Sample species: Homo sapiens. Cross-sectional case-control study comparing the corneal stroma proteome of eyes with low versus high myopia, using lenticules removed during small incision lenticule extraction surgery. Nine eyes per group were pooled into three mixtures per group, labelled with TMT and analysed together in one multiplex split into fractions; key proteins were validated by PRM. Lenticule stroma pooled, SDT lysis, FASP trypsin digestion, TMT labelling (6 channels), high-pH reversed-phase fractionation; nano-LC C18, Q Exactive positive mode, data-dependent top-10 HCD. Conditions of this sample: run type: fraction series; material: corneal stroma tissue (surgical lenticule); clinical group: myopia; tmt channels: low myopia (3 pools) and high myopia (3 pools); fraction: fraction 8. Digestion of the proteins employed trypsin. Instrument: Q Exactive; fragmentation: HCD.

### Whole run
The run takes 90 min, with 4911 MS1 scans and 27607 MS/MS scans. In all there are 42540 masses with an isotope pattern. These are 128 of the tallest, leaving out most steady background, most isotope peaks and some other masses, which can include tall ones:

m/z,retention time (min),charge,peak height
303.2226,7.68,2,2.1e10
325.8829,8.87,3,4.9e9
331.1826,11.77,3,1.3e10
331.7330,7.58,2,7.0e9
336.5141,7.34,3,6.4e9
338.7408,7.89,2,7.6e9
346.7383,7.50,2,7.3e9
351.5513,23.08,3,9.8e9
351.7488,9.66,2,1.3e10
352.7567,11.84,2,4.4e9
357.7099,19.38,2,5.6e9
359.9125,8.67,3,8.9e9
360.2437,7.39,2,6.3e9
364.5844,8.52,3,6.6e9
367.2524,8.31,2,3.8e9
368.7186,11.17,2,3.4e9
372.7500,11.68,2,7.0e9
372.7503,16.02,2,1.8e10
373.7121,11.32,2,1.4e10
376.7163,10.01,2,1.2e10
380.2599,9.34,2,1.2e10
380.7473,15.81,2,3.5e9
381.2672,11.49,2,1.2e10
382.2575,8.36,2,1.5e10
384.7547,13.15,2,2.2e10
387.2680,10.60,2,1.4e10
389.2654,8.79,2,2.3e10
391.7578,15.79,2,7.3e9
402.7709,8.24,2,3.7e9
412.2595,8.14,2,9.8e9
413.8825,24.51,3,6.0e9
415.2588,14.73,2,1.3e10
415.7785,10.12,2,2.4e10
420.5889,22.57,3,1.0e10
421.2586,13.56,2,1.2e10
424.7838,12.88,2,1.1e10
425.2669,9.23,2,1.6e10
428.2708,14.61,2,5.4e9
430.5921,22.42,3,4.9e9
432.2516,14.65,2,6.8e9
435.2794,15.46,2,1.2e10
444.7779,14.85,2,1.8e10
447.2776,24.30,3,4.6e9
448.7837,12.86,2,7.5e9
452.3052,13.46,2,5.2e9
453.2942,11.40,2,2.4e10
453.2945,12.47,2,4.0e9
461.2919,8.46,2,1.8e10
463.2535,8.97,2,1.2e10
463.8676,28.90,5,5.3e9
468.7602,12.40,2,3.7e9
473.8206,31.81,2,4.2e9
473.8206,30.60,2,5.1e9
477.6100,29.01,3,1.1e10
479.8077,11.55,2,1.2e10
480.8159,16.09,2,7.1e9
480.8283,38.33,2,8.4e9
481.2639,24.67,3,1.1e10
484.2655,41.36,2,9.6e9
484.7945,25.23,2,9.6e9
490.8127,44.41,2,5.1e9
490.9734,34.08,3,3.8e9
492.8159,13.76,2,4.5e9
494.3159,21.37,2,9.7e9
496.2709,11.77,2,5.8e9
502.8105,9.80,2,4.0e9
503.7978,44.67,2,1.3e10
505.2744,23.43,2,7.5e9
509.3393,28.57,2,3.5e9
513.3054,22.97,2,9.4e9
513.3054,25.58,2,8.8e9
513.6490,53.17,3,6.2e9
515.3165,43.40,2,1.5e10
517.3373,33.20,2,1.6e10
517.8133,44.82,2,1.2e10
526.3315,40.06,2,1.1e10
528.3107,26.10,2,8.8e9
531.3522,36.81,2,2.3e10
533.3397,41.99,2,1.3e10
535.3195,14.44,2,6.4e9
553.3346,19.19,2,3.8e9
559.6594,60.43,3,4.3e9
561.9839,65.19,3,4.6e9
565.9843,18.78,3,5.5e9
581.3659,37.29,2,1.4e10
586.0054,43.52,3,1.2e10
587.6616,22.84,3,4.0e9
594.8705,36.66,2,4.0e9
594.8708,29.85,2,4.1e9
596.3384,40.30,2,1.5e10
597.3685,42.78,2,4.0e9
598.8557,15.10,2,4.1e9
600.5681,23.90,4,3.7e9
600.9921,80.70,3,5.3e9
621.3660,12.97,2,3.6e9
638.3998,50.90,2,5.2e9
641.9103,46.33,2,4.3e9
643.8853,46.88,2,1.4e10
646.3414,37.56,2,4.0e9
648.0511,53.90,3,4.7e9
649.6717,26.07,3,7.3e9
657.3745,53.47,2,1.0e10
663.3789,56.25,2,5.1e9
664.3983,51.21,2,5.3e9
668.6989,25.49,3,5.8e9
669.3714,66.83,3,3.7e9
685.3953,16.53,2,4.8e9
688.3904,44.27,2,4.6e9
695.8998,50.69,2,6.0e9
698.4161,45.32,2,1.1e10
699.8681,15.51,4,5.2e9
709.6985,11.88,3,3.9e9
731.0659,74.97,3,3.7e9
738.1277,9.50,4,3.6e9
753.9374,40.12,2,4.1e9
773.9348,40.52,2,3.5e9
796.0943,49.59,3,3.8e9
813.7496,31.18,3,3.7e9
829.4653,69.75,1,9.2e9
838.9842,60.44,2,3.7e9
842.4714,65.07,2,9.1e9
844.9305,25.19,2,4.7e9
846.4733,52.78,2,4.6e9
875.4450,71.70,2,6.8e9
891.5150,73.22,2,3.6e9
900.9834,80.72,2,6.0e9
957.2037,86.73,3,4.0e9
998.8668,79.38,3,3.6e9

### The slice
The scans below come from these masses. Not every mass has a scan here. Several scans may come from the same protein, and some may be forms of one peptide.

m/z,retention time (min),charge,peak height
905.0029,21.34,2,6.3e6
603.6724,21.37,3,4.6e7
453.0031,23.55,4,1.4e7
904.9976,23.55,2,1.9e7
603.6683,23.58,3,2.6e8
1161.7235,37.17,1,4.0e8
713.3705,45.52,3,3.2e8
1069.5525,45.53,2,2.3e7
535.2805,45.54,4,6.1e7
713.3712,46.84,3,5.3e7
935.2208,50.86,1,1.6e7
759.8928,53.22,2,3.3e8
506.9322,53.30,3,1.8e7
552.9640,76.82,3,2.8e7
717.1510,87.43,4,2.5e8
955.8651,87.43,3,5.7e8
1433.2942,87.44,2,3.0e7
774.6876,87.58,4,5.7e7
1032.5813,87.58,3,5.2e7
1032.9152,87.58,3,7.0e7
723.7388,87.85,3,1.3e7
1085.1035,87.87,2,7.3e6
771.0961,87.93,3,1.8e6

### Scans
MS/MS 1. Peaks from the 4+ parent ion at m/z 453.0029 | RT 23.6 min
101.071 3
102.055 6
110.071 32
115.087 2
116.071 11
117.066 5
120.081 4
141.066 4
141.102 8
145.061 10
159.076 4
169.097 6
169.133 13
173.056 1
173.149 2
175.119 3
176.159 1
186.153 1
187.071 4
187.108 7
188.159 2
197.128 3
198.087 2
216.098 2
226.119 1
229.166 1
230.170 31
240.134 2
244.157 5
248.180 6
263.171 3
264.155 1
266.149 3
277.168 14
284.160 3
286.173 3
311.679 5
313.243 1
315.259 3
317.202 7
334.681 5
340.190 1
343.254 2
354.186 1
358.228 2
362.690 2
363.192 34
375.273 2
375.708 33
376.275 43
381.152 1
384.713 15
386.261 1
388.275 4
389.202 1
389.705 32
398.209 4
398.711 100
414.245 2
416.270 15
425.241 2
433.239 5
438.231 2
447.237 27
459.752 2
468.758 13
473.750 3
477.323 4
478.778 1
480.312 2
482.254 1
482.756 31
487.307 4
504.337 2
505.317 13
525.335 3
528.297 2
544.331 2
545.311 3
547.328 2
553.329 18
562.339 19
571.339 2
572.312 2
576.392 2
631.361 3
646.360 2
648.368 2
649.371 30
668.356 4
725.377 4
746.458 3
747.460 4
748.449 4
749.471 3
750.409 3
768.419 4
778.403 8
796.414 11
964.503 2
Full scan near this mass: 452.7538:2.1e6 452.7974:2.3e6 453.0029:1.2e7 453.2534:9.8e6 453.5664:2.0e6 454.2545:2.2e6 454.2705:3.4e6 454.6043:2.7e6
Annotation:
376.275	y1
505.317	y2
562.339	y3
649.371	y4
317.202	b1
416.270	b2
553.329	b3
277.168	b3++
668.356	b4
334.681	b4++
725.377	b5
363.192	b5++
796.414	b6
398.711	b6++
447.237	b7++
964.503	b8
482.756	b8++
487.307	y2-H2O
244.157	y2-H2O++
544.331	y3-H2O
545.311	y3-NH3
631.361	y4-H2O
414.245	y6-H2O++
354.186	b5-H2O++
778.403	b6-H2O
389.705	b6-H2O++
438.231	b7-H2O++
473.750	b8-H2O++
388.275	a2
525.335	a3
768.419	a6
117.066	internal SG-CO
141.102	internal AP-CO
145.061	internal SG
159.076	internal GE-CO
169.097	internal AP
169.133	internal PV-CO
173.056	internal N[Deamidated]G
187.071	internal GE
187.108	internal VS
197.128	internal PV
226.119	internal GAP
240.134	internal APA
266.149	internal PAP
284.160	internal PVS
381.152	internal HN[Deamidated]GA
102.055	E immonium
110.071	H immonium
230.170	cleaved tag
Peptide matches:
- [TMT6plex]-SVHN[Deamidated]GAPAPVSGEK[TMT6plex] | high, 99%

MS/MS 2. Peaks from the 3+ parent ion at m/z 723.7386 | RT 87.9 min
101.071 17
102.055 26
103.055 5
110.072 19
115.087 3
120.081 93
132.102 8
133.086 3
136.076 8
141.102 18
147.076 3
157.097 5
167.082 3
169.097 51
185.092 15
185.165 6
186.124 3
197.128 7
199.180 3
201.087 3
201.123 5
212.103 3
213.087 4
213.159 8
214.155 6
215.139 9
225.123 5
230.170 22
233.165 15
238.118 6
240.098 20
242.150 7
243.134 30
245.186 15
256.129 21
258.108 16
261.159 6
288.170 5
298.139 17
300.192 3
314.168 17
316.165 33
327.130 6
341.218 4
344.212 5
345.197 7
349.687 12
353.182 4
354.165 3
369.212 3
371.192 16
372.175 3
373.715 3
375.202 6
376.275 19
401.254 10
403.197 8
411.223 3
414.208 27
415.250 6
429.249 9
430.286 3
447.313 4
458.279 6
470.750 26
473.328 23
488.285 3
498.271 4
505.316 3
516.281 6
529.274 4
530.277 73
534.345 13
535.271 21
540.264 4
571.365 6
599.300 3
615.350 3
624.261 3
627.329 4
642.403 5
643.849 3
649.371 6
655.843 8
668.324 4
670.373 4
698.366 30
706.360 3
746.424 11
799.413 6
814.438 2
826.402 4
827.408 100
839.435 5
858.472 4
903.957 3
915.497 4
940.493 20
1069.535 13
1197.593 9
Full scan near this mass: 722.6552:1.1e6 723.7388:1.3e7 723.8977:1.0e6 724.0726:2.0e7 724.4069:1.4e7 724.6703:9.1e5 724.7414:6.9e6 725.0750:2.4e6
Annotation:
132.102	y1
245.186	y2
344.212	b1
415.250	b2
530.277	b3
627.329	b4
698.366	b5
827.408	b6
940.493	b7
1069.535	b8
1197.593	b9
670.373	a5
799.413	a6
238.118	internal SPA-H2O
256.129	internal SPA
298.139	internal PAE
300.192	internal VLS
314.168	internal AEL
316.165	internal PAF
341.218	internal QIV
353.182	internal LEQ-H2O
354.165	internal ELE-H2O
369.212	internal LSPA
371.192	internal LEQ
372.175	internal ELE
403.197	internal SPAF
411.223	internal PAEL
429.249	internal PAFI
540.264	internal PAELE
668.324	internal PAELEQ
101.071	Q immonium
102.055	E immonium
120.081	F immonium
230.170	cleaved tag
Peptide matches:
- [TMT6plex]-NADPAELEQIVLSPAFIL | high, 99%

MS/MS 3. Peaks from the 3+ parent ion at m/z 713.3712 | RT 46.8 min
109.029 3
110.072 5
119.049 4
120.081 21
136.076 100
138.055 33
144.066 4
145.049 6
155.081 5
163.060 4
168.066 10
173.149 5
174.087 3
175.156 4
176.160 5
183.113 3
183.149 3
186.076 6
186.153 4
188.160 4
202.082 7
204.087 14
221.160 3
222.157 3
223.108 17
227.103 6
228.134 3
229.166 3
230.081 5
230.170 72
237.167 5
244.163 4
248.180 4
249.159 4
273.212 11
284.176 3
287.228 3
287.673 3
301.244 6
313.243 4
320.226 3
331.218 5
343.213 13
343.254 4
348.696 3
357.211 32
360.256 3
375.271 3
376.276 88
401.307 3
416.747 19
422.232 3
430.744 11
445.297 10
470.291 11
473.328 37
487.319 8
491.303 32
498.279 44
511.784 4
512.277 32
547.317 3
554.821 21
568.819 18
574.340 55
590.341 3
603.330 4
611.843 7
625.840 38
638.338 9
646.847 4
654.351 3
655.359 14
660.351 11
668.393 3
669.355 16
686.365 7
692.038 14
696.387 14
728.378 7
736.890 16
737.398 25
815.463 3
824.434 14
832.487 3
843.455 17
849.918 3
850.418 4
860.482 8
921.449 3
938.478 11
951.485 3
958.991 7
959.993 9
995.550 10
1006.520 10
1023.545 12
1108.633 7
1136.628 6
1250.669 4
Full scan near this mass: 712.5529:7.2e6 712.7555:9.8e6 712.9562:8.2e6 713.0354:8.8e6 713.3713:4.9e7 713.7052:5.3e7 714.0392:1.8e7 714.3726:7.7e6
Annotation:
376.276	y1
491.303	y2
638.338	y3
331.218	b1
487.319	b2
244.163	b2++
357.211	b4++
860.482	b5
430.744	b5++
1023.545	b6
512.277	b6++
1136.628	b7
568.819	b7++
1250.669	b8
625.840	b8++
669.355	b9++
574.340	y3-CH4SO
737.398	y4-CH4SO
824.434	y5-CH4SO
938.478	y6-CH4SO
470.291	b2-NH3
284.176	b3-NH3++
696.387	b4-NH3
348.696	b4-NH3++
843.455	b5-NH3
422.232	b5-NH3++
1006.520	b6-NH3
660.351	b9-H2O++
832.487	a5
995.550	a6
1108.633	a7
692.038	prec-CH4SO+++
174.087	internal NS-CO
202.082	internal NS
227.103	internal PE
228.134	internal LN
120.081	F immonium
136.076	Y immonium
230.170	cleaved tag
Peptide matches:
- [TMT6plex]-TRPEFYLNSYM[Oxidation]N[Deamidated]K[TMT6plex] | high, 99%

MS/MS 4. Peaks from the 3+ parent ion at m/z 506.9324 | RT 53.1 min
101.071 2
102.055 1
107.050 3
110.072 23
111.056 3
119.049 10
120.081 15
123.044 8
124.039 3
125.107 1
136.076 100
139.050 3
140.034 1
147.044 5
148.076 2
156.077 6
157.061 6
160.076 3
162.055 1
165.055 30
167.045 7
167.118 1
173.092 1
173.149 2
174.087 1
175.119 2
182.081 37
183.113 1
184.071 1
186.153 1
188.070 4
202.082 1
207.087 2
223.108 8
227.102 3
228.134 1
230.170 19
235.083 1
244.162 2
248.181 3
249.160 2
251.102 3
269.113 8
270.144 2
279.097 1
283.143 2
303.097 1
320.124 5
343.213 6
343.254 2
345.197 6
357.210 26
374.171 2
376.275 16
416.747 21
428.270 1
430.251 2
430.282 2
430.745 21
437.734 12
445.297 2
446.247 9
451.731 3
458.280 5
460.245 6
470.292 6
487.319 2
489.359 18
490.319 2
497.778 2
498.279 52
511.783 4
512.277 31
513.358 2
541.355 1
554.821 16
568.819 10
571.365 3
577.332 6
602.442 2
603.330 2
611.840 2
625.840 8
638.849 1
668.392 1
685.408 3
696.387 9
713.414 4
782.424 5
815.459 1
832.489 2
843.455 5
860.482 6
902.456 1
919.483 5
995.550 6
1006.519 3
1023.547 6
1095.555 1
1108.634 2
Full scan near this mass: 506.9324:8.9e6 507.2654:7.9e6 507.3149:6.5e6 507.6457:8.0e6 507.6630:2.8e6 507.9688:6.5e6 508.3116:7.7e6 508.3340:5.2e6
Relative to scan 3, this peptide measures about 619.32 Da lighter. Recurring here: scan 3's b2++, b4++, b5, b5++, b6, b6++, b7++ and b8++.
Annotation:
182.081	y1
269.113	y2
487.319	b2
244.162	b2++
713.414	b4
357.210	b4++
860.482	b5
430.745	b5++
1023.547	b6
512.277	b6++
568.819	b7++
625.840	b8++
251.102	y2-H2O
470.292	b2-NH3
696.387	b4-NH3
843.455	b5-NH3
1006.519	b6-NH3
832.489	a5
995.550	a6
174.087	internal NS-CO
184.071	internal NS-H2O
202.082	internal NS
227.102	internal PE
228.134	internal LN
374.171	internal PEF
102.055	E immonium
120.081	F immonium
136.076	Y immonium
230.170	cleaved tag
Peptide matches:
- [TMT6plex]-TRPEFYLNSY | high, 99%

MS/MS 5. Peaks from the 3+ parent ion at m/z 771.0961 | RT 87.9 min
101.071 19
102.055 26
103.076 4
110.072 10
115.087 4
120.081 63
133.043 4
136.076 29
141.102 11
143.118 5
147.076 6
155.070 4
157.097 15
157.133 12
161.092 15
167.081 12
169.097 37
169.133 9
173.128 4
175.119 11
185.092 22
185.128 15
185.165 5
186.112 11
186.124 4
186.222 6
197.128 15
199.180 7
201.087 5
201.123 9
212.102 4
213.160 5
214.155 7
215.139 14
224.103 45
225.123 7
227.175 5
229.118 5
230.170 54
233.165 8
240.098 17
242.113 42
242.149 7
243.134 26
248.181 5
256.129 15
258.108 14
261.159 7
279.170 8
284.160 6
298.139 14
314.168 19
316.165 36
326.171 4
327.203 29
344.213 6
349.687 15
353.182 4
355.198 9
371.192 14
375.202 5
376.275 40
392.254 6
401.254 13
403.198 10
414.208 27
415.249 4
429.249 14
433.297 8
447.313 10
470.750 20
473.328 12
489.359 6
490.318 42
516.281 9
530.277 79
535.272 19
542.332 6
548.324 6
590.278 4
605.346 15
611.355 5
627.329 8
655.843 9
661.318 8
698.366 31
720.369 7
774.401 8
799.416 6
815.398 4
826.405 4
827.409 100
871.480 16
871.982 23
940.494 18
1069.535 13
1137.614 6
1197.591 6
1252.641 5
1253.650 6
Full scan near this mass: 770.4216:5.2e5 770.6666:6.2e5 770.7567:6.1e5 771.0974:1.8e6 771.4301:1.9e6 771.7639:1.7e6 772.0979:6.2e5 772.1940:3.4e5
Relative to scan 2, the neutral mass is about 142.07 Da heavier. Shared peaks include that scan's b2, b3, b4, b5, b6, b7, b8 and b9.
Annotation:
161.092	y2
344.213	b1
415.249	b2
530.277	b3
627.329	b4
698.366	b5
827.409	b6
940.494	b7
1069.535	b8
1197.591	b9
799.416	a6
256.129	internal SPA
298.139	internal PAE
314.168	internal AEL
316.165	internal PAF
353.182	internal LEQ-H2O
371.192	internal LEQ
403.198	internal SPAF
429.249	internal PAFI
542.332	internal PAFIL
101.071	Q immonium
102.055	E immonium
120.081	F immonium
230.170	cleaved tag
Peptide matches:
- [TMT6plex]-NADPAELEQIVLSPAFILAA | high, 99%

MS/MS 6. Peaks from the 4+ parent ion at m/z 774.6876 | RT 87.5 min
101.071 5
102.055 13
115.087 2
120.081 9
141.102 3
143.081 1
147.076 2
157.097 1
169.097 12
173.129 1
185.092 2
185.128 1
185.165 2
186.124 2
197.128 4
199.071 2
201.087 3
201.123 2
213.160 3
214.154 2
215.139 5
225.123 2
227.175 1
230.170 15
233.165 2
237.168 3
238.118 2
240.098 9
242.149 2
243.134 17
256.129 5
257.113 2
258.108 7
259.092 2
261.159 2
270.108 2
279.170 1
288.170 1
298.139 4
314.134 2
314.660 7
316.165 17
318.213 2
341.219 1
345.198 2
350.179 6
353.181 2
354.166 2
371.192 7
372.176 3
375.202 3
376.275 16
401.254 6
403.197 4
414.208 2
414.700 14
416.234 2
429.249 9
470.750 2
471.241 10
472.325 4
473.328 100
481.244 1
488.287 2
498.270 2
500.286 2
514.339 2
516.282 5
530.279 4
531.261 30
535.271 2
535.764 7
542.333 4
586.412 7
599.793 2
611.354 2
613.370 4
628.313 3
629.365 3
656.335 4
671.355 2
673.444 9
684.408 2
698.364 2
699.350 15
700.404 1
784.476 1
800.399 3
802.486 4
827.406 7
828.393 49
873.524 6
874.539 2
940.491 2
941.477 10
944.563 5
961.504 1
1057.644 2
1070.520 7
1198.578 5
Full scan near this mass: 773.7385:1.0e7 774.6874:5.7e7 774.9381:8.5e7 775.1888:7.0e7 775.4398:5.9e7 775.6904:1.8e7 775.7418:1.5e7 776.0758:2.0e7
Annotation:
376.275	y1
473.328	y2
237.168	y2++
586.412	y3
673.444	y4
802.486	y5
873.524	y6
944.563	y7
1057.644	y8
345.198	b1
416.234	b2
531.261	b3
628.313	b4
699.350	b5
828.393	b6
941.477	b7
1070.520	b8
1198.578	b9
784.476	y5-H2O
671.355	a5
800.399	a6
115.087	internal AA-CO
141.102	internal PA-CO
143.081	internal AA
157.097	internal SP-CO
169.097	internal PA
173.129	internal LS-CO
185.092	internal SP
185.128	internal LA
185.165	internal IV-CO
201.087	internal AE
201.123	internal LS
213.160	internal IV
214.154	internal QI-CO
215.139	internal EL-CO
225.123	internal EL-H2O
227.175	internal IL
233.165	internal FI-CO
238.118	internal SPA-H2O
240.098	internal EQ-H2O
242.149	internal QI
243.134	internal EL
256.129	internal SPA
258.108	internal EQ
261.159	internal FI
298.139	internal PAE
316.165	internal PAF
341.219	internal QIV
353.181	internal LEQ-H2O
354.166	internal ELE-H2O
371.192	internal LEQ
372.176	internal ELE
403.197	internal SPAF
429.249	internal PAFI
542.333	internal PAFIL
613.370	internal PAFILA
101.071	Q immonium
102.055	E immonium
120.081	F immonium
230.170	cleaved tag
Peptide matches:
- [TMT6plex]-N[Deamidated]ADPAELEQIVLSPAFILAAESLPK[TMT6plex] | high, 99%

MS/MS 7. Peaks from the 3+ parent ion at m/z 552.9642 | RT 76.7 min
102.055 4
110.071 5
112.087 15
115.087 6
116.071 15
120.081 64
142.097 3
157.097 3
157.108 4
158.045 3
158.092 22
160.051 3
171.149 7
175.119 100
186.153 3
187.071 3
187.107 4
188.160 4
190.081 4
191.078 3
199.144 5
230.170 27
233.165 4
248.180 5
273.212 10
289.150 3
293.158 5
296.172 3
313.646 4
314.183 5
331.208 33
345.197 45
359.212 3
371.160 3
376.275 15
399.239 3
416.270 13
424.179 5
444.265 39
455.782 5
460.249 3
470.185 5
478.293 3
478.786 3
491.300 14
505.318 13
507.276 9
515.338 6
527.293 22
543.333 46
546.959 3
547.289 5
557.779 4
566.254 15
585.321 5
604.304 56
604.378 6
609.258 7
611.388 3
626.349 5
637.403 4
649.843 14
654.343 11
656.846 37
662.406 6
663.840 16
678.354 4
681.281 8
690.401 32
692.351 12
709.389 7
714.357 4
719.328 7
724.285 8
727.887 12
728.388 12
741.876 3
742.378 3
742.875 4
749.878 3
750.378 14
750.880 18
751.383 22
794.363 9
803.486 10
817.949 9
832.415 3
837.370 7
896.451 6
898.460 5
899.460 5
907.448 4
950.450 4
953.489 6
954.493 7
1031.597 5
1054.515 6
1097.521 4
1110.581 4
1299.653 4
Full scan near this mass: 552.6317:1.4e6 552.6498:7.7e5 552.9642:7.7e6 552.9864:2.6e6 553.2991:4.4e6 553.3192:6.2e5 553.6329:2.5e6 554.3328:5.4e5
Annotation:
175.119	y1
331.208	y3
460.249	y4
604.304	y6
371.160	y7++
557.779	y10++
656.846	y12++
345.197	b1
444.265	b2
543.333	b3
690.401	b4
803.486	b5
157.108	y1-H2O
158.092	y1-NH3
314.183	y3-NH3
724.285	y7-NH3
837.370	y8-NH3
950.450	y9-NH3
1097.521	y10-NH3
416.270	a2
515.338	a3
662.406	a4
546.959	prec-H2O+++
157.097	internal GV
171.149	internal VV-CO
187.071	internal EG
199.144	internal VV
102.055	E immonium
112.087	R-NH3 immonium
120.081	F immonium
230.170	cleaved tag
547.289	prec-H2O+++ isotope
Peptide matches:
- [TMT6plex]-DVVFLLDGSEGVR + a sodium ion in place of a proton (+21.982 Da) (site open) | fairly high, 90%

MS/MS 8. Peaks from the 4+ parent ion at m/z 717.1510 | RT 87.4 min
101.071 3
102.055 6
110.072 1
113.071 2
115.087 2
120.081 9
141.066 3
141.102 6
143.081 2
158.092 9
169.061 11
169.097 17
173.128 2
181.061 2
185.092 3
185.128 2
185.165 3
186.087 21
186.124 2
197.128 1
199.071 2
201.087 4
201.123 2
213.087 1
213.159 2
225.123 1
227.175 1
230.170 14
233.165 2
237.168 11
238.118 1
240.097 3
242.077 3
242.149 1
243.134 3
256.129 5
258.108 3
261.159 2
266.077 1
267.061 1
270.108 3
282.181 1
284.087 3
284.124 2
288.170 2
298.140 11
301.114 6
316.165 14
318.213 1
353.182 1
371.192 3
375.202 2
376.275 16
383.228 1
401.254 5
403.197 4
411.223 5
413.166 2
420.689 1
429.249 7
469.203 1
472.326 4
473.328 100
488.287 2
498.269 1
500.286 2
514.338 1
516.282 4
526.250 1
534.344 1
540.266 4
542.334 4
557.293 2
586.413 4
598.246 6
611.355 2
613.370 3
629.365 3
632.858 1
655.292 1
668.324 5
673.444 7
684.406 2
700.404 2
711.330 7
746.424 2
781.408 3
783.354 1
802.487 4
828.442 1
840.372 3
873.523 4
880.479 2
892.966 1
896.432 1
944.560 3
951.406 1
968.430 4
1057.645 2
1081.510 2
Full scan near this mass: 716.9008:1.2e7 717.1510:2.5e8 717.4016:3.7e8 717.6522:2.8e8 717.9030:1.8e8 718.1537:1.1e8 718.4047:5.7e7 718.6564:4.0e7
Against scan 6, the neutral mass is about 230.15 Da lighter. The peaks in common include that scan's y2, y2++, y3, y4, y5, y6, y7 and y8. Moved by the same mass: that scan's b2 to 186.087, b3 to 301.114, b5 to 469.203, b6 to 598.246, b7 to 711.330.
Annotation:
376.275	y1
473.328	y2
237.168	y2++
586.413	y3
673.444	y4
802.487	y5
873.523	y6
944.560	y7
1057.645	y8
186.087	b2
301.114	b3
469.203	b5
598.246	b6
711.330	b7
840.372	b8
968.430	b9
1081.510	b10
169.061	b2-NH3
284.087	b3-NH3
951.406	b9-NH3
158.092	a2
115.087	internal AA-CO
141.102	internal PA-CO
143.081	internal AA
169.097	internal PA
173.128	internal LS-CO
185.092	internal SP
185.128	internal LA
185.165	internal IV-CO
201.087	internal AE
201.123	internal LS
213.087	internal DP
213.159	internal IV
225.123	internal EL-H2O
227.175	internal IL
233.165	internal FI-CO
238.118	internal SPA-H2O
240.097	internal EQ-H2O
242.149	internal QI
243.134	internal EL
256.129	internal SPA
258.108	internal EQ
261.159	internal FI
284.124	internal ADP
298.140	internal PAE
316.165	internal PAF
353.182	internal LEQ-H2O
371.192	internal LEQ
403.197	internal SPAF
411.223	internal PAEL
413.166	internal DPAE
429.249	internal PAFI
540.266	internal PAELE
542.334	internal PAFIL
613.370	internal PAFILA
668.324	internal PAELEQ
101.071	Q immonium
102.055	E immonium
120.081	F immonium
230.170	cleaved tag
Peptide matches:
- NADPAELEQIVLSPAFILAAESLPK[TMT6plex] | high, 99%

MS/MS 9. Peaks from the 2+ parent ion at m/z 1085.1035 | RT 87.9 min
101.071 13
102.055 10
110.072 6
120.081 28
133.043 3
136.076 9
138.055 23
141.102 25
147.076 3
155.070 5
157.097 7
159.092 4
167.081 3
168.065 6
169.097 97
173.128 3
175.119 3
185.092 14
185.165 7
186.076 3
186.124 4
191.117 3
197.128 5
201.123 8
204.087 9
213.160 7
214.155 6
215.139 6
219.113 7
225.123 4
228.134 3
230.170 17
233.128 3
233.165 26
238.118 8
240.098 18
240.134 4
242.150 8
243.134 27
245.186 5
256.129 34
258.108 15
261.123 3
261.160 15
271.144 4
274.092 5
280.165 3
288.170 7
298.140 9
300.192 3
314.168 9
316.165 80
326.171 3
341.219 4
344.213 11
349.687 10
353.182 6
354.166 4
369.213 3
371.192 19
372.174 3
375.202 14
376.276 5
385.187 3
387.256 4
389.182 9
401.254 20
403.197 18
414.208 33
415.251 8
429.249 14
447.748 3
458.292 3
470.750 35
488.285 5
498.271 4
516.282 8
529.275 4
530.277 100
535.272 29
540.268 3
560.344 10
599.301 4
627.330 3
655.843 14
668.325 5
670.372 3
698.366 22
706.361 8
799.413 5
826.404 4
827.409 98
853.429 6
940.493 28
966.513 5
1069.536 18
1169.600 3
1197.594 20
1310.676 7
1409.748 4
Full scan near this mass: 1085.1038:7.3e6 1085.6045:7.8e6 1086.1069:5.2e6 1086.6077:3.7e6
The same neutral mass as scan 2, at another charge and at about the same time. Recurring here: that scan's b3, b4, b5, b6, b7, b8, b9 and y2.
Annotation:
245.186	y2
560.344	y5
344.213	b1
415.251	b2
530.277	b3
627.330	b4
698.366	b5
827.409	b6
940.493	b7
1069.536	b8
1197.594	b9
1310.676	b10
1409.748	b11
387.256	a2
670.372	a5
799.413	a6
1169.600	a9
238.118	internal SPA-H2O
256.129	internal SPA
298.140	internal PAE
300.192	internal VLS
314.168	internal AEL
316.165	internal PAF
341.219	internal QIV
353.182	internal LEQ-H2O
354.166	internal ELE-H2O
369.213	internal LSPA
371.192	internal LEQ
372.174	internal ELE
403.197	internal SPAF
429.249	internal PAFI
540.268	internal PAELE
668.325	internal PAELEQ
101.071	Q immonium
102.055	E immonium
120.081	F immonium
230.170	cleaved tag
Peptide matches:
- [TMT6plex]-NADPAELEQIVLSPAFIL | high, 99%

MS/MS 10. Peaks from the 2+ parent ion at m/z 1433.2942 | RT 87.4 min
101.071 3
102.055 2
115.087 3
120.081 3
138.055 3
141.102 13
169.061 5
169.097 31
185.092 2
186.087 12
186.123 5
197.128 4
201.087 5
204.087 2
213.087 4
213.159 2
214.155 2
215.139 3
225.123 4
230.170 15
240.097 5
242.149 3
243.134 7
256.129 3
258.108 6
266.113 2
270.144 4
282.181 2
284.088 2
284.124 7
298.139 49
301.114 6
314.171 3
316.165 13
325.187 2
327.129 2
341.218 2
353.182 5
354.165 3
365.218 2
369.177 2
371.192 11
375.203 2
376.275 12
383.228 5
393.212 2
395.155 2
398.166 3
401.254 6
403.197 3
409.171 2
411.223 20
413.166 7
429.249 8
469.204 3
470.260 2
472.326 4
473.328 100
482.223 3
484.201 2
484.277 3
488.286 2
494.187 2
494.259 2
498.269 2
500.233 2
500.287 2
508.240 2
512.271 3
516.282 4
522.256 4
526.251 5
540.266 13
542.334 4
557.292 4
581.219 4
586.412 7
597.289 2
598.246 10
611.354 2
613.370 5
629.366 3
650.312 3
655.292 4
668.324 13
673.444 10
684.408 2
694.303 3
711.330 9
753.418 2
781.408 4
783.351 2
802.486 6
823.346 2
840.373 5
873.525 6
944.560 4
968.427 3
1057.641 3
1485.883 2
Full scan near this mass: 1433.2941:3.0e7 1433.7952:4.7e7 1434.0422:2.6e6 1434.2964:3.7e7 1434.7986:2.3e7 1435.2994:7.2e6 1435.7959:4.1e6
The same neutral mass as scan 8, at another charge and at about the same time. Recurring here: that scan's y1, y2, y3, y4, y5, y6, y7 and y8.
Annotation:
376.275	y1
473.328	y2
586.412	y3
673.444	y4
802.486	y5
873.525	y6
944.560	y7
1057.641	y8
1485.883	y12
186.087	b2
301.114	b3
398.166	b4
469.204	b5
598.246	b6
711.330	b7
840.373	b8
968.427	b9
169.061	b2-NH3
284.088	b3-NH3
581.219	b6-NH3
694.303	b7-NH3
823.346	b8-NH3
256.129	internal SPA
284.124	internal ADP
298.139	internal PAE
314.171	internal AEL
316.165	internal PAF
341.218	internal QIV
353.182	internal LEQ-H2O
371.192	internal LEQ
403.197	internal SPAF
411.223	internal PAEL
413.166	internal DPAE
429.249	internal PAFI
470.260	internal EQIV
484.277	internal LEQI
500.233	internal ELEQ
540.266	internal PAELE
542.334	internal PAFIL
613.370	internal PAFILA
668.324	internal PAELEQ
101.071	Q immonium
102.055	E immonium
120.081	F immonium
230.170	cleaved tag
Peptide matches:
- NADPAELEQIVLSPAFILAAESLPK[TMT6plex] | high, 99%

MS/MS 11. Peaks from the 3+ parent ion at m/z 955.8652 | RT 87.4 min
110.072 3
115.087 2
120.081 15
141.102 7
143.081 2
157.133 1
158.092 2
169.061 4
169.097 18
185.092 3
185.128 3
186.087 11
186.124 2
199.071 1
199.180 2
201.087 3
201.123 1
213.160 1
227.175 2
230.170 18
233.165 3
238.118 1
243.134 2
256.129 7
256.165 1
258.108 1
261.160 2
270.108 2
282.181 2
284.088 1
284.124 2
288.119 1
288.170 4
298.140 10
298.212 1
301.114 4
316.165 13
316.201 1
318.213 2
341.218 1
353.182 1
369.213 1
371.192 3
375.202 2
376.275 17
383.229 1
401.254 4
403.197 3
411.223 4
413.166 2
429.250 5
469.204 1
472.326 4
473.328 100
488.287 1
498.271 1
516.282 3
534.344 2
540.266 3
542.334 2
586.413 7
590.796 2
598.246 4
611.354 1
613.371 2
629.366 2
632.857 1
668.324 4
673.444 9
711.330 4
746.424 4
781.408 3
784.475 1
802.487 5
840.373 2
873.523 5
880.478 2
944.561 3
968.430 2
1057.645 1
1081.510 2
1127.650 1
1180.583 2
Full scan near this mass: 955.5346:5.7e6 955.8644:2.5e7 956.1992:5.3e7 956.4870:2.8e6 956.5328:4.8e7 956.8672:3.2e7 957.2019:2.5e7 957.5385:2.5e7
Same neutral mass as scan 10, in a different charge state and at about the same time. The peaks in common include that scan's y1, y2, y3, y4, y5, y6, y7 and y8.
Annotation:
376.275	y1
473.328	y2
586.413	y3
673.444	y4
802.487	y5
873.523	y6
944.561	y7
1057.645	y8
186.087	b2
301.114	b3
469.204	b5
598.246	b6
711.330	b7
840.373	b8
968.430	b9
1081.510	b10
1180.583	b11
784.475	y5-H2O
169.061	b2-NH3
284.088	b3-NH3
158.092	a2
115.087	internal AA-CO
141.102	internal PA-CO
143.081	internal AA
157.133	internal LA-CO
169.097	internal PA
185.092	internal SP
185.128	internal LA
199.180	internal IL-CO
201.087	internal AE
201.123	internal LS
213.160	internal IV
227.175	internal IL
233.165	internal FI-CO
238.118	internal SPA-H2O
243.134	internal EL
256.129	internal SPA
256.165	internal LAA
258.108	internal EQ
261.160	internal FI
270.108	internal AES-H2O
284.124	internal ADP
288.119	internal AES
298.140	internal PAE
298.212	internal ILA
316.165	internal PAF
341.218	internal QIV
353.182	internal LEQ-H2O
369.213	internal LSPA
371.192	internal LEQ
403.197	internal SPAF
411.223	internal PAEL
413.166	internal DPAE
429.250	internal PAFI
540.266	internal PAELE
542.334	internal PAFIL
613.371	internal PAFILA
668.324	internal PAELEQ
120.081	F immonium
230.170	cleaved tag
Peptide matches:
- NADPAELEQIVLSPAFILAAESLPK[TMT6plex] | high, 99%

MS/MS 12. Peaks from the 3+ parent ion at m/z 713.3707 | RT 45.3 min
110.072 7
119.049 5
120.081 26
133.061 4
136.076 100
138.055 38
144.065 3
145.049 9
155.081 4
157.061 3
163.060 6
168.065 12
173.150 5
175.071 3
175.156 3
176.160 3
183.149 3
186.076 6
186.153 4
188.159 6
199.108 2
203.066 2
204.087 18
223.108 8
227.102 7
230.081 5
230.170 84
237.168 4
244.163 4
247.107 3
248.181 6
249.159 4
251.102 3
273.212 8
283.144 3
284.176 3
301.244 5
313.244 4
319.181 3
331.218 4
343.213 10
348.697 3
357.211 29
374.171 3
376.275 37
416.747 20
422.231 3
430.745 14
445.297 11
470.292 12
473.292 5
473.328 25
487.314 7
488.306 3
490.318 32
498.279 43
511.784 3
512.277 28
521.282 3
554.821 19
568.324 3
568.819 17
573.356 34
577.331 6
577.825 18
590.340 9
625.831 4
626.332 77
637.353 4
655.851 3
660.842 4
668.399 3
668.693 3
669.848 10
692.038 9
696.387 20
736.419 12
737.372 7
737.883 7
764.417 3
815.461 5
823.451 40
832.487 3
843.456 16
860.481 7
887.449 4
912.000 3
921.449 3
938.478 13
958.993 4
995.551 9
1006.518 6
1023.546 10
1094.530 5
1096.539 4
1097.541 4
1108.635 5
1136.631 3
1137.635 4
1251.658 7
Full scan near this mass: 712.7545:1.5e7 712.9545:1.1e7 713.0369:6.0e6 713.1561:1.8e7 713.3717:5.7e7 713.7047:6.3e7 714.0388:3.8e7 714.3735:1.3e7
Same precursor as scan 3, but 2 min earlier. A modification may sit on another residue here, which would move the fragments between the two sites. The peaks in common include scan 3's b4++, b5, b5++, b6, b6++, b7, b7++ and y1.
Annotation:
376.275	y1
490.318	y2
637.353	y3
319.181	y3++
887.449	y5
331.218	b1
487.314	b2
244.163	b2++
357.211	b4++
860.481	b5
430.745	b5++
1023.546	b6
512.277	b6++
1136.631	b7
568.819	b7++
1251.658	b8
626.332	b8++
669.848	b9++
473.292	y2-NH3
573.356	y3-CH4SO
736.419	y4-CH4SO
823.451	y5-CH4SO
938.478	y6-CH4SO
1097.541	y7-H2O
470.292	b2-NH3
284.176	b3-NH3++
696.387	b4-NH3
348.697	b4-NH3++
843.456	b5-NH3
422.231	b5-NH3++
1006.518	b6-NH3
660.842	b9-H2O++
832.487	a5
995.551	a6
1108.635	a7
692.038	prec-CH4SO+++
175.071	internal N[Deamidated]S-CO
199.108	internal PE-CO
203.066	internal N[Deamidated]S
223.108	internal SY-CO
227.102	internal PE
251.102	internal SY
374.171	internal PEF
120.081	F immonium
136.076	Y immonium
230.170	cleaved tag
1137.635	b7 isotope
Peptide matches:
- [TMT6plex]-TRPEFYLN[Deamidated]SYM[Oxidation]NK[TMT6plex] | high, 99%

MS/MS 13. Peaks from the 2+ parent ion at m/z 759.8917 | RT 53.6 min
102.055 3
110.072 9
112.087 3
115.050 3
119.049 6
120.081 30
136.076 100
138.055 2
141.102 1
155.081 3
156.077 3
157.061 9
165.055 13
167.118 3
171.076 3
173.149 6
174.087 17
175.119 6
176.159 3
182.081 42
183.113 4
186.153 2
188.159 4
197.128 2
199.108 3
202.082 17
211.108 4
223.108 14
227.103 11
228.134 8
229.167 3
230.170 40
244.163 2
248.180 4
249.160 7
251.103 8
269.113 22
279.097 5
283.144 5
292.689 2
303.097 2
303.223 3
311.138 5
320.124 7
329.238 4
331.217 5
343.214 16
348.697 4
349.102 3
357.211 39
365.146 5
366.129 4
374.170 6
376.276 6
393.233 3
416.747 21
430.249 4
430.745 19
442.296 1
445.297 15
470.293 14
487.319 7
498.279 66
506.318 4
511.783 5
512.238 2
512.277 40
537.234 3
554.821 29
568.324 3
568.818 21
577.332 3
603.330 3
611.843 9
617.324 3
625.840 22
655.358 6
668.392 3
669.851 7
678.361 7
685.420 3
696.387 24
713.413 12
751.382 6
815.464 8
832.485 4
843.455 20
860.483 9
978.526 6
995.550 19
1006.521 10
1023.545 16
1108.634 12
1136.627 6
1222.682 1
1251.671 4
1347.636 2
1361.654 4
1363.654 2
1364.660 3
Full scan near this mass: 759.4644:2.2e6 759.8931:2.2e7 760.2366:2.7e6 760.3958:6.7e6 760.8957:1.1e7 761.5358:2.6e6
The same neutral mass as scan 4, at another charge and at about the same time. Shared peaks include scan 4's b5, b5++, b6, b6++, b7++, b8++, y1 and y2.
Annotation:
182.081	y1
269.113	y2
331.217	b1
487.319	b2
713.413	b4
860.483	b5
430.745	b5++
1023.545	b6
512.277	b6++
1136.627	b7
568.818	b7++
625.840	b8++
251.103	y2-H2O
365.146	y3-H2O
366.129	y3-NH3
470.293	b2-NH3
696.387	b4-NH3
843.455	b5-NH3
1006.521	b6-NH3
617.324	b8-NH3++
303.223	a1
685.420	a4
832.485	a5
995.550	a6
1108.634	a7
751.382	prec-NH3++
174.087	internal NS-CO
199.108	internal PE-CO
202.082	internal NS
227.103	internal PE
228.134	internal LN
283.144	internal FY-CO
311.138	internal FY
374.170	internal PEF
537.234	internal PEFY
102.055	E immonium
112.087	R-NH3 immonium
120.081	F immonium
136.076	Y immonium
230.170	cleaved tag
Peptide matches:
- [TMT6plex]-TRPEFYLNSY | high, 99%

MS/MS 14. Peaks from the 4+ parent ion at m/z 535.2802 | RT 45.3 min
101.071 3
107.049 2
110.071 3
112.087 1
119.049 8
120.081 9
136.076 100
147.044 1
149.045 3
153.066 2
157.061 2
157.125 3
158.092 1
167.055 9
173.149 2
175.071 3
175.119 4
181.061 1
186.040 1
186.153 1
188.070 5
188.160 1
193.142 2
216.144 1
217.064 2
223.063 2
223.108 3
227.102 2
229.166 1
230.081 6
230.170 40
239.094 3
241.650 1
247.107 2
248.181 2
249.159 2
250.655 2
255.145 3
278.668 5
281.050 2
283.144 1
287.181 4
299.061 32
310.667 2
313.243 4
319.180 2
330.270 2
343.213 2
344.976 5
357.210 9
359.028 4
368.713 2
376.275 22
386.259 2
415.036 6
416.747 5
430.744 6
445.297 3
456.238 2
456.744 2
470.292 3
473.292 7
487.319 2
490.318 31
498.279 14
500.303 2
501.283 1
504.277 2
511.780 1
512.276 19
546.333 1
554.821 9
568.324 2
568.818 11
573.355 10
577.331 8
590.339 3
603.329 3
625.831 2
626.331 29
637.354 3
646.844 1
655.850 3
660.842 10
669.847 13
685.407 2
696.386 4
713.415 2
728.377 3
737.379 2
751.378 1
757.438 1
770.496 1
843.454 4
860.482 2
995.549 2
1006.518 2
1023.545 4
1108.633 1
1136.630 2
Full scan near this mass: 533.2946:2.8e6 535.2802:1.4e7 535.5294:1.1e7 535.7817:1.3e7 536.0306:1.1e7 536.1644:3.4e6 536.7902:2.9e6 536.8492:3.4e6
Same neutral mass as scan 3, in a different charge state, but 2 min earlier. A modification may sit on another residue here, which would move the fragments between the two sites. The peaks in common include scan 3's b4++, b5, b5++, b6, b6++, b7, b7++ and y1.
Annotation:
376.275	y1
490.318	y2
637.354	y3
319.180	y3++
487.319	b2
713.415	b4
357.210	b4++
860.482	b5
430.744	b5++
1023.545	b6
512.276	b6++
1136.630	b7
568.818	b7++
626.331	b8++
669.847	b9++
751.378	b10++
473.292	y2-NH3
573.355	y3-CH4SO
287.181	y3-CH4SO++
310.667	y3-NH3++
470.292	b2-NH3
696.386	b4-NH3
843.454	b5-NH3
1006.518	b6-NH3
660.842	b9-H2O++
995.549	a6
1108.633	a7
227.102	internal PE
112.087	R-NH3 immonium
120.081	F immonium
136.076	Y immonium
230.170	cleaved tag
Peptide matches:
- [TMT6plex]-TRPEFYLN[Deamidated]SYM[Oxidation]NK[TMT6plex] | high, 99%

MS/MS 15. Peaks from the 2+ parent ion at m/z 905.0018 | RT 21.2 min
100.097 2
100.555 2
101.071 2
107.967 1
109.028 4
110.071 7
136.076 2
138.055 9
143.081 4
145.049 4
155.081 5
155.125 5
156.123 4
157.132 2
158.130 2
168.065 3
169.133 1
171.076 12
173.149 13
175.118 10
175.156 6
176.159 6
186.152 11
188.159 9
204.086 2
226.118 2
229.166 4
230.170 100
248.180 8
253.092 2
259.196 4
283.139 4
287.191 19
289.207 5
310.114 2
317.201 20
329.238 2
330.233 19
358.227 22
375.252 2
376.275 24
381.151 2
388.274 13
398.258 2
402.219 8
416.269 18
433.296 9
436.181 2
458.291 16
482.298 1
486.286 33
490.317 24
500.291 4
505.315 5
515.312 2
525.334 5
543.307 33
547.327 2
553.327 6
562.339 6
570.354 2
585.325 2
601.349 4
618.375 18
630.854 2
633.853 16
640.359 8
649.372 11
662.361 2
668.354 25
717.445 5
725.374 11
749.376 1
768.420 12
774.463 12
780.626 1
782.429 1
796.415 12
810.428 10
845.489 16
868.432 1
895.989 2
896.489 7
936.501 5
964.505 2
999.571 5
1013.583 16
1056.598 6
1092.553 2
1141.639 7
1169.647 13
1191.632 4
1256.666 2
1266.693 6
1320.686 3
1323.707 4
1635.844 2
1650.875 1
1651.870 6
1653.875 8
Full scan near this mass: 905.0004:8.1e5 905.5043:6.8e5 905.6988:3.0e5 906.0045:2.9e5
Same neutral mass as scan 1, at another charge, but 2 min earlier. Recurring here: that scan's b4, b5, b6, b8, y1, y2, y3 and y4.
Annotation:
376.275	y1
505.315	y2
562.339	y3
649.372	y4
845.489	y6
1013.583	y8
1141.639	y10
1256.666	y11
317.201	b1
416.269	b2
553.327	b3
668.354	b4
725.374	b5
796.415	b6
964.505	b8
398.258	b2-H2O
289.207	a1
388.274	a2
525.334	a3
640.359	a4
768.420	a6
895.989	prec-H2O++
896.489	prec-NH3++
226.118	internal GAP
310.114	internal HN[Deamidated]G
381.151	internal HN[Deamidated]GA
110.071	H immonium
230.170	cleaved tag
Peptide matches:
- [TMT6plex]-SVHN[Deamidated]GAPAPVSGEK[TMT6plex] | high, 99%

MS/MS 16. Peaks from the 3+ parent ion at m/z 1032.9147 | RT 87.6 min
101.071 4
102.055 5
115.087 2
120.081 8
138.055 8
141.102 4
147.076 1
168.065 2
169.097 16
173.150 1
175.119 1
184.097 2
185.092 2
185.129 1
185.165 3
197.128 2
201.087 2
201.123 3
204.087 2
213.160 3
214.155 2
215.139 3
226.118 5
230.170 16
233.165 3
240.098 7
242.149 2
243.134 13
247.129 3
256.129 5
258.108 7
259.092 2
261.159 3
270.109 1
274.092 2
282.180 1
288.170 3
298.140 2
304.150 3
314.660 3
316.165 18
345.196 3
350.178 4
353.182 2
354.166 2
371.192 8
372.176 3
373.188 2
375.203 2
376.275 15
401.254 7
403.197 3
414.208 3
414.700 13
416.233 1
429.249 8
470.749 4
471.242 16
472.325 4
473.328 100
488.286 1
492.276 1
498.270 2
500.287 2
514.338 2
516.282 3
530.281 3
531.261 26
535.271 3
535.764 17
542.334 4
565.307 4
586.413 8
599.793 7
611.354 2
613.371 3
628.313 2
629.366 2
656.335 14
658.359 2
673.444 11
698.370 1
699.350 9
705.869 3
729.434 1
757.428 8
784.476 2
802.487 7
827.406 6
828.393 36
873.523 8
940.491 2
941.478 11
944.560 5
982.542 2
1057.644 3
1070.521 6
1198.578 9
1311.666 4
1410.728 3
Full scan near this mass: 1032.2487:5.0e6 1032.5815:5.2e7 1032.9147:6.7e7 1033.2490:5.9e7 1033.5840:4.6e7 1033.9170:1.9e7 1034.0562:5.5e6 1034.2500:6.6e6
Annotation:
376.275	y1
473.328	y2
586.413	y3
673.444	y4
802.487	y5
873.523	y6
944.560	y7
1057.644	y8
345.196	b1
416.233	b2
531.261	b3
628.313	b4
699.350	b5
828.393	b6
941.478	b7
1070.521	b8
1198.578	b9
1311.666	b10
1410.728	b11
784.476	y5-H2O
141.102	internal PA-CO
169.097	internal PA
185.092	internal SP
185.129	internal LA
185.165	internal IV-CO
201.087	internal AE
201.123	internal LS
213.160	internal IV
214.155	internal QI-CO
215.139	internal EL-CO
233.165	internal FI-CO
240.098	internal EQ-H2O
242.149	internal QI
243.134	internal EL
256.129	internal SPA
258.108	internal EQ
261.159	internal FI
298.140	internal PAE
316.165	internal PAF
353.182	internal LEQ-H2O
354.166	internal ELE-H2O
371.192	internal LEQ
372.176	internal ELE
403.197	internal SPAF
429.249	internal PAFI
542.334	internal PAFIL
613.371	internal PAFILA
101.071	Q immonium
102.055	E immonium
120.081	F immonium
230.170	cleaved tag
Peptide matches:
- [TMT6plex]-N[Deamidated]ADPAELEQIVLSPAFILAAESLPK[TMT6plex] isolated at M+1 | fairly high, 90%

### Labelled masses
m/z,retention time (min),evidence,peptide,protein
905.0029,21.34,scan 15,[TMT6plex]-SVHN[Deamidated]GAPAPVSGEK[TMT6plex],COL6A3
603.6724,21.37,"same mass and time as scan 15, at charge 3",[TMT6plex]-SVHN[Deamidated]GAPAPVSGEK[TMT6plex],COL6A3
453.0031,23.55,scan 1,[TMT6plex]-SVHN[Deamidated]GAPAPVSGEK[TMT6plex],COL6A3
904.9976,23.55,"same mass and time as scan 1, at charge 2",[TMT6plex]-SVHN[Deamidated]GAPAPVSGEK[TMT6plex],COL6A3
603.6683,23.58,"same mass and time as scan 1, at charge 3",[TMT6plex]-SVHN[Deamidated]GAPAPVSGEK[TMT6plex],COL6A3
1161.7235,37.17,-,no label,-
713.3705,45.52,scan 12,[TMT6plex]-TRPEFYLN[Deamidated]SYM[Oxidation]NK[TMT6plex],COL6A3
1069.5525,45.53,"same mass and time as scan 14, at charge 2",[TMT6plex]-TRPEFYLN[Deamidated]SYM[Oxidation]NK[TMT6plex],COL6A3
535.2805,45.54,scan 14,[TMT6plex]-TRPEFYLN[Deamidated]SYM[Oxidation]NK[TMT6plex],COL6A3
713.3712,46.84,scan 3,[TMT6plex]-TRPEFYLNSYM[Oxidation]N[Deamidated]K[TMT6plex],COL6A3
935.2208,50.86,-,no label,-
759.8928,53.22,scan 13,[TMT6plex]-TRPEFYLNSY,COL6A3
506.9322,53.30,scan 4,[TMT6plex]-TRPEFYLNSY,COL6A3
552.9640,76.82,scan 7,"[TMT6plex]-DVVFLLDGSEGVR and a sodium ion in place of a proton (+21.982 Da), position not fixed by the fragments",COL6A3
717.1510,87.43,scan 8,NADPAELEQIVLSPAFILAAESLPK[TMT6plex],COL6A3
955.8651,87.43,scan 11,NADPAELEQIVLSPAFILAAESLPK[TMT6plex],COL6A3
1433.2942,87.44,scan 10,NADPAELEQIVLSPAFILAAESLPK[TMT6plex],COL6A3
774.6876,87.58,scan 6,[TMT6plex]-N[Deamidated]ADPAELEQIVLSPAFILAAESLPK[TMT6plex],COL6A3
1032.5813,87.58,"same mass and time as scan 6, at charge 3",[TMT6plex]-N[Deamidated]ADPAELEQIVLSPAFILAAESLPK[TMT6plex],COL6A3
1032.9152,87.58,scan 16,[TMT6plex]-N[Deamidated]ADPAELEQIVLSPAFILAAESLPK[TMT6plex] isolated at M+1,COL6A3
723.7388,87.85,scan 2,[TMT6plex]-NADPAELEQIVLSPAFIL,COL6A3
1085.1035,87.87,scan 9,[TMT6plex]-NADPAELEQIVLSPAFIL,COL6A3
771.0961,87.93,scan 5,[TMT6plex]-NADPAELEQIVLSPAFILAA,COL6A3

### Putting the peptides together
- Scans 1, 2, 3, 4, 5, 6, 7, 8, 9, 10, 11, 12, 13, 14, 15 and 16: 7 peptides of Collagen alpha-3(VI) chain (COL6A3, P12111). These scans cover residues 977-1001, 1015-1041 and 1076-1088 of its 3177 residues.